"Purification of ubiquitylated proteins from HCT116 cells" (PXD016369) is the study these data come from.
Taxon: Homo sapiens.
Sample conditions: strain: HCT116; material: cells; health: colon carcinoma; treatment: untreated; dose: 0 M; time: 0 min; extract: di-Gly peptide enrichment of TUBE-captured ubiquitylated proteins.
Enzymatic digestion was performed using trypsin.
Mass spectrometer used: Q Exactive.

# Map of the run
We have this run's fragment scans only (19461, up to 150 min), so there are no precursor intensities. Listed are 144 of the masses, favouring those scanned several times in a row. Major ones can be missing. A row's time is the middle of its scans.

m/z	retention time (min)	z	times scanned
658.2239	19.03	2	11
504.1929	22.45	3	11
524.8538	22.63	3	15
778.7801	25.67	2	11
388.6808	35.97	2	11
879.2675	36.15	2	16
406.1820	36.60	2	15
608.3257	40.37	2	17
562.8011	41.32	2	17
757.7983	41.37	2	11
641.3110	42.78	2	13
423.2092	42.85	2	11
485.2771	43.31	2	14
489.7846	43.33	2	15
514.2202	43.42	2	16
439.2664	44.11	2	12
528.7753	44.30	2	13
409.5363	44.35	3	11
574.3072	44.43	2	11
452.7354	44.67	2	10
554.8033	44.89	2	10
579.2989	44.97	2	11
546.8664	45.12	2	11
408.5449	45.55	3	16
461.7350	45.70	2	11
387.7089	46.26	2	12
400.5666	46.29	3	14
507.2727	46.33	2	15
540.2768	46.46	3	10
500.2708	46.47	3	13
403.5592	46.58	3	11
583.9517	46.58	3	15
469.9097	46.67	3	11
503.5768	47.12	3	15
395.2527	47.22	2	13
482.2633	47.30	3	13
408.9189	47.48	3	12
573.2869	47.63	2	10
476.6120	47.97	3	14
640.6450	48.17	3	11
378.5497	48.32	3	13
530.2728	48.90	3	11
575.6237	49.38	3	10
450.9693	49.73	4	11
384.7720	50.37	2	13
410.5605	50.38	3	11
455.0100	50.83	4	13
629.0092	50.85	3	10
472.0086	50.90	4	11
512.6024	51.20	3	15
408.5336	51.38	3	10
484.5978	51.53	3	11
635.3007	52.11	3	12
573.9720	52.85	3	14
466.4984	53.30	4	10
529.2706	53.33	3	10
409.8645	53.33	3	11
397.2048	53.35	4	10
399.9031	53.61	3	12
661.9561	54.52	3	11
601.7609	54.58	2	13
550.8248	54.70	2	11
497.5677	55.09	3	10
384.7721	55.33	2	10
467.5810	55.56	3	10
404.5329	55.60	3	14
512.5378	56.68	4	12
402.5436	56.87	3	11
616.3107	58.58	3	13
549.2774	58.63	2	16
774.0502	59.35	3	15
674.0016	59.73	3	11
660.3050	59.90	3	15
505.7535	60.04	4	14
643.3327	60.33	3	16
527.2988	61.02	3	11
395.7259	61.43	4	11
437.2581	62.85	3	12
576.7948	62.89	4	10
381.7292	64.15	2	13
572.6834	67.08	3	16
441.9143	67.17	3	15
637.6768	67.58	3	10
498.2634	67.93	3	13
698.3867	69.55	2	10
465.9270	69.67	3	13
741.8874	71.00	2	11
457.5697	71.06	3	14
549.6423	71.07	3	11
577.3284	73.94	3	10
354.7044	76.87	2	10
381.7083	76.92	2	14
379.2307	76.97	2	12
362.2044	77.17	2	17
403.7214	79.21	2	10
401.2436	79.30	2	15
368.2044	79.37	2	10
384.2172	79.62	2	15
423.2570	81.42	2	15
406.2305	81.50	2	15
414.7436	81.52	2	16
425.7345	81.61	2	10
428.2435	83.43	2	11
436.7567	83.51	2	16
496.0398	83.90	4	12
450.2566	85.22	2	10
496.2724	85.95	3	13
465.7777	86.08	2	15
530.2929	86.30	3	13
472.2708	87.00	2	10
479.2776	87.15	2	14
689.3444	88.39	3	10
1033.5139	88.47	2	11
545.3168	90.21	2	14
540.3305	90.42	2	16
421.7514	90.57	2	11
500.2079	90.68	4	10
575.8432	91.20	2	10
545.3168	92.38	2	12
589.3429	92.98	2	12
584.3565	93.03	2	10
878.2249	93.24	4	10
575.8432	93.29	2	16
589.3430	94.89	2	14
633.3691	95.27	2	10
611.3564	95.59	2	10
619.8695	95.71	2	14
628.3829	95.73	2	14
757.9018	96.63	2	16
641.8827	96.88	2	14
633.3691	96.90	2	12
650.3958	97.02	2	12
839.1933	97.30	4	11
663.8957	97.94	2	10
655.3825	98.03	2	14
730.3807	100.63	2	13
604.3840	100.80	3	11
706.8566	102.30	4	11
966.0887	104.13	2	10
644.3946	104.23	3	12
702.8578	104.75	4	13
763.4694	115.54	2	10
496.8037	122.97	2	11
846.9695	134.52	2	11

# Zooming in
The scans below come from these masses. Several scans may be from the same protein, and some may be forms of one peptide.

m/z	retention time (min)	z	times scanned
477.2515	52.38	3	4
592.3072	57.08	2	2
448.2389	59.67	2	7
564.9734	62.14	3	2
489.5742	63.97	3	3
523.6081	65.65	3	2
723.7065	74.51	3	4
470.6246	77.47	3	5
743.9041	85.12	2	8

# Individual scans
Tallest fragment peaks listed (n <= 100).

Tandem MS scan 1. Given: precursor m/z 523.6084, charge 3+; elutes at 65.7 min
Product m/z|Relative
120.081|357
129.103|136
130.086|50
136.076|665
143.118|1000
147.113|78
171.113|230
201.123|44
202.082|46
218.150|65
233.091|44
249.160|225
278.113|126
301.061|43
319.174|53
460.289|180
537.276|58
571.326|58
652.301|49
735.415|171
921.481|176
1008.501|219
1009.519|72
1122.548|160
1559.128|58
Peptide: GIIYNSGEFQK(gg)AK (99%)
Protein: G2/M phase-specific E3 ubiquitin-protein ligase (G2E3, Q7L622)
Matched peaks: 120.081 Imm-F, 129.103 y1-H2O, 130.086 y1-NH3, 136.076 Imm-Y, 143.118 a2, 147.113 y1, 171.113 b2, 201.123 y2-NH3, 202.082 int(NS), 218.150 y2, 278.113 int(YN), 460.289 y3, 571.326 y4-NH3, 735.415 y5, 921.481 y7, 1122.548 y9

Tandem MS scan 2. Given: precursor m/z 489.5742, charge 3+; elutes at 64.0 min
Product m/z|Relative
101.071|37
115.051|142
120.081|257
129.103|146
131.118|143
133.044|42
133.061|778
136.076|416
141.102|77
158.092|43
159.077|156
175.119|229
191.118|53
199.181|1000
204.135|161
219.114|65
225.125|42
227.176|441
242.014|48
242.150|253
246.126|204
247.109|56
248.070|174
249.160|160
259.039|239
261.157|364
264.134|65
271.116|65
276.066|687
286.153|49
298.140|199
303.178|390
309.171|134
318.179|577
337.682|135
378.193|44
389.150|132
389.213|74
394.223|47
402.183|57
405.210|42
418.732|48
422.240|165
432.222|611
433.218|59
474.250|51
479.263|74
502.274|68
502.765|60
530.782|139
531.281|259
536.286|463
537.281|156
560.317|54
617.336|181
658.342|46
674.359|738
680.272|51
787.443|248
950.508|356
Peptide: DC(cam)IQYIK(gg)EQR (99%)
Protein: Structural maintenance of chromosomes protein 1A (SMC1A, Q14683)
Matched peaks: 101.071 Imm-Q, 133.044 Imm-C(cam), 136.076 Imm-Y, 158.092 y1-NH3, 175.119 y1, 248.070 a2, 276.066 b2, 286.153 y2-NH3, 303.178 y2, 337.682 y4 2+, 389.150 b3, 394.223 y5 2+, 402.183 int(C(cam)IQ), 405.210 int(IQY), 432.222 y3, 530.782 y7-H2O 2+, 674.359 y4, 680.272 b5, 787.443 y5, 950.508 y6

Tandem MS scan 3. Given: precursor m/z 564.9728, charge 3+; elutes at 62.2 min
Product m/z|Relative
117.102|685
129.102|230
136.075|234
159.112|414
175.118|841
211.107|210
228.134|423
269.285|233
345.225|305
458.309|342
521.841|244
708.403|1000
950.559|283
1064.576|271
Peptide: VQSVSQNK(gg)SYLAVR (99%)
Protein: U3 small nucleolar RNA-associated protein NOL7 (NOL7, Q9UMY1)
Matched peaks: 136.075 Imm-Y, 175.118 y1, 211.107 b2-NH3, 228.134 b2, 345.225 y3, 458.309 y4, 708.403 y6, 1064.576 y8

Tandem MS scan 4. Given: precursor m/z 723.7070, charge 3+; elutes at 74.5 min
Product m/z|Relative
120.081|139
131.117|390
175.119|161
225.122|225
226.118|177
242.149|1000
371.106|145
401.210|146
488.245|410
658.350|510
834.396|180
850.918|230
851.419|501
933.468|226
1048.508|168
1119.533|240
Peptide: IQINPQNK(gg)ADFQGISPER (99%)
Protein: Dolichyl-diphosphooligosaccharide--protein glycosyltransferase subunit DAD1 (DAD1, P61803)
Matched peaks: 120.081 Imm-F, 175.119 y1, 225.122 b2-NH3, 226.118 int(PQ), 242.149 b2, 401.210 y3, 488.245 y4, 658.350 y6, 850.918 y14 2+, 933.468 y8, 1048.508 y9, 1119.533 y10

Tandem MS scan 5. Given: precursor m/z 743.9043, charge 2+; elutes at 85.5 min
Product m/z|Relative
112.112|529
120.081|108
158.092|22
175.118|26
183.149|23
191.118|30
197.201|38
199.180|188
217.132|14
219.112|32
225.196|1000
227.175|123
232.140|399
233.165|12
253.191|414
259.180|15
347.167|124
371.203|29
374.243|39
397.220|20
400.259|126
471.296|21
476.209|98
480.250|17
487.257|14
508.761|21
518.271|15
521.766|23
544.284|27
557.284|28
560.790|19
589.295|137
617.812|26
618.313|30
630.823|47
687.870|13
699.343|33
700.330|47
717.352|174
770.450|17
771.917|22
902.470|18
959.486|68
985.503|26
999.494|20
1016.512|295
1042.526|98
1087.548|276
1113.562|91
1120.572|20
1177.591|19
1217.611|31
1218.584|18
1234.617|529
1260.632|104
Peptide: no confident match

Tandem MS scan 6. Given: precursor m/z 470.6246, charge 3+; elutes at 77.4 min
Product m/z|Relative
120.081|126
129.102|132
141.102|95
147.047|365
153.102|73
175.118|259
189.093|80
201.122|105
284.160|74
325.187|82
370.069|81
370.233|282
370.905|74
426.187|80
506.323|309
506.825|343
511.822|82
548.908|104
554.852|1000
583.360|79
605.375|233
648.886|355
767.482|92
Peptide: LSTPAGVQVILRR (90%)
Protein: Large ribosomal subunit protein bL34m (MRPL34, Q9BQ48)
Matched peaks: 175.118 y1, 201.122 b2, 284.160 b3-H2O, 325.187 int(PAGV), 370.233 y10 3+, 506.323 y9 2+, 506.825 y9 2+ isotope, 554.852 y10 2+, 605.375 y11 2+, 648.886 y12 2+, 767.482 y6-NH3

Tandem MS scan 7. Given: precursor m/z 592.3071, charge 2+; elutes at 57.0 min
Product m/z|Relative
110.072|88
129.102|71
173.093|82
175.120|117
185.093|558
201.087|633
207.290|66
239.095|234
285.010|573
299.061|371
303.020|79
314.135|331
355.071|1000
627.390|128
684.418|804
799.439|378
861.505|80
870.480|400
Peptide: (ac)-AAEADGPLK(gg)R (99%)
Protein: Mannose-P-dolichol utilization defect 1 protein (MPDU1, O75352)
Matched peaks: 173.093 int(AE-CO), 175.120 y1, 185.093 b2, 201.087 int(AE), 314.135 b3, 627.390 y4, 684.418 y5, 799.439 y6, 870.480 y7

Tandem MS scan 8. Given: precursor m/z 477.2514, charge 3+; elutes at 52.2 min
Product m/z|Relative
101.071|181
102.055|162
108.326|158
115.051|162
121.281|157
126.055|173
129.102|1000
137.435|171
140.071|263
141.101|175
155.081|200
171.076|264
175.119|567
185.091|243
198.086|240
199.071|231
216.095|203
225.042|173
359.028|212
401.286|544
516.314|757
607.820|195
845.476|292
Peptide: QSPGSQSK(gg)DLLR (90%)
Protein: G2/M phase-specific E3 ubiquitin-protein ligase (G2E3, Q7L622)
Matched peaks: 101.071 a1, 155.081 int(PG), 175.119 y1, 185.091 int(SP), 198.086 b2-H2O, 199.071 b2-NH3, 216.095 b2, 401.286 y3, 516.314 y4, 607.820 y10 2+, 845.476 y6

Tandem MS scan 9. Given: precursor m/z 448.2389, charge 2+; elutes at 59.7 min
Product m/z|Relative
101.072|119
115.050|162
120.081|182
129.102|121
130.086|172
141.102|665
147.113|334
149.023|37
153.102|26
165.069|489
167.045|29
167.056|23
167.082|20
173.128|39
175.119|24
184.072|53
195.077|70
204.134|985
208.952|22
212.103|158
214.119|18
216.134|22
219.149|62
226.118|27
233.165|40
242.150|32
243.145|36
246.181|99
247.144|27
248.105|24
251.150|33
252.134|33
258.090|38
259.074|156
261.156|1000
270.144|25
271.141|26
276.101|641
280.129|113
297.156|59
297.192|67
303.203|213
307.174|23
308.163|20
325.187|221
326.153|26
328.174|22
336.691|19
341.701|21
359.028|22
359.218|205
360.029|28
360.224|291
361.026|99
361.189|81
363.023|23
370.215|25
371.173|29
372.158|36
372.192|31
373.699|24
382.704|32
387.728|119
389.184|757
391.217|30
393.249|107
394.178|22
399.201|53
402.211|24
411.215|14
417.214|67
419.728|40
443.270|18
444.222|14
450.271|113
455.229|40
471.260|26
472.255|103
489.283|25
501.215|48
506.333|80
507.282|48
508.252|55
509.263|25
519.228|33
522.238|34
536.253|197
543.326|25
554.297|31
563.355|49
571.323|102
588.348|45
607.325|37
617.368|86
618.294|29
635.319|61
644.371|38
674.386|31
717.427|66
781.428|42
Peptide: no reliable match

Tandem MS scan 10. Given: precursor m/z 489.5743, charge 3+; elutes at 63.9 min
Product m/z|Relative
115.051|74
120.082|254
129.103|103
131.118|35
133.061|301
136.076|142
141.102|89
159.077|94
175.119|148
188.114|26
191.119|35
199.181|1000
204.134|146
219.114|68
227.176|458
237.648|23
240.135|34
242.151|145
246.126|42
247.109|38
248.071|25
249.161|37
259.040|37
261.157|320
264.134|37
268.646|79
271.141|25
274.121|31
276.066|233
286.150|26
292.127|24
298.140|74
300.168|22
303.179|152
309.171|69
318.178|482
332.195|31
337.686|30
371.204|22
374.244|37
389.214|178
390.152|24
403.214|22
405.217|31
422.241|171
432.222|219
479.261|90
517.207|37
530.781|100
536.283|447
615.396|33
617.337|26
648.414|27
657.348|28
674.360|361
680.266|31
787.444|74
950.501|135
The same precursor as scan 2 and at about the same time. The peaks in common include that scan's b5, y1, y2, y3, y4, y4 2+, y5 and y6.
Peptide: DC(cam)IQYIK(gg)EQR (99%)
Protein: Structural maintenance of chromosomes protein 1A (SMC1A, Q14683)
Matched peaks: 136.076 Imm-Y, 175.119 y1, 248.071 a2, 276.066 b2, 286.150 y2-NH3, 303.179 y2, 337.686 y4 2+, 405.217 int(IQY), 432.222 y3, 517.207 b4, 530.781 y7-H2O 2+, 674.360 y4, 680.266 b5, 787.444 y5, 950.501 y6

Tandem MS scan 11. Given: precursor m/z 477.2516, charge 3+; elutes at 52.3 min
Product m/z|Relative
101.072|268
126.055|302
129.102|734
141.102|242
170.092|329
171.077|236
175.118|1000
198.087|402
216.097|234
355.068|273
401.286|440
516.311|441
The same precursor as scan 8 and at about the same time. The peaks in common include scan 8's b2, y1, y3 and y4.
Peptide: QSPGSQSK(gg)DLLR (90%)
Protein: G2/M phase-specific E3 ubiquitin-protein ligase (G2E3, Q7L622)
Matched peaks: 101.072 a1, 175.118 y1, 198.087 b2-H2O, 216.097 b2, 401.286 y3, 516.311 y4

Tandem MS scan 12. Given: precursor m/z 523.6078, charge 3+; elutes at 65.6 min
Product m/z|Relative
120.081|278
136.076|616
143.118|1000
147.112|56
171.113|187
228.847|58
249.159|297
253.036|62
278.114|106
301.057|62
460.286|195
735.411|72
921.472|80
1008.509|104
Same precursor as scan 1 and at about the same time. Recurring here: that scan's b2, y1, y3, y5 and y7.
Peptide: GIIYNSGEFQK(gg)AK (98%)
Protein: G2/M phase-specific E3 ubiquitin-protein ligase (G2E3, Q7L622)
Matched peaks: 120.081 Imm-F, 136.076 Imm-Y, 143.118 a2, 147.112 y1, 171.113 b2, 278.114 int(YN), 460.286 y3, 735.411 y5, 921.472 y7, 1008.509 y8

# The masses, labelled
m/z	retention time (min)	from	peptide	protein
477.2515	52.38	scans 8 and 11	QSPGSQSK(gg)DLLR	G2E3
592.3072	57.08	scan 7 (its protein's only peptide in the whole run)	(ac)-AAEADGPLK(gg)R	MPDU1 (rests on one peptide)
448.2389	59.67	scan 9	unknown	-
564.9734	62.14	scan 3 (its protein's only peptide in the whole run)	VQSVSQNK(gg)SYLAVR	NOL7 (rests on one peptide)
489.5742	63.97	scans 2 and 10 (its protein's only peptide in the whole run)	DC(cam)IQYIK(gg)EQR	SMC1A (rests on one peptide)
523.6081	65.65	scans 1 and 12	GIIYNSGEFQK(gg)AK	G2E3
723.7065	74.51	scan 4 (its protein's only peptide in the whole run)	IQINPQNK(gg)ADFQGISPER	DAD1 (rests on one peptide)
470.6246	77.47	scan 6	LSTPAGVQVILRR	MRPL34
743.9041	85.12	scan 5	unknown	-

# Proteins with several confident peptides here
- Scans 1, 8, 11 and 12: 2 peptides of G2/M phase-specific E3 ubiquitin-protein ligase (G2E3, Q7L622). These scans cover residues 287-299 and 326-337 of its 706 residues.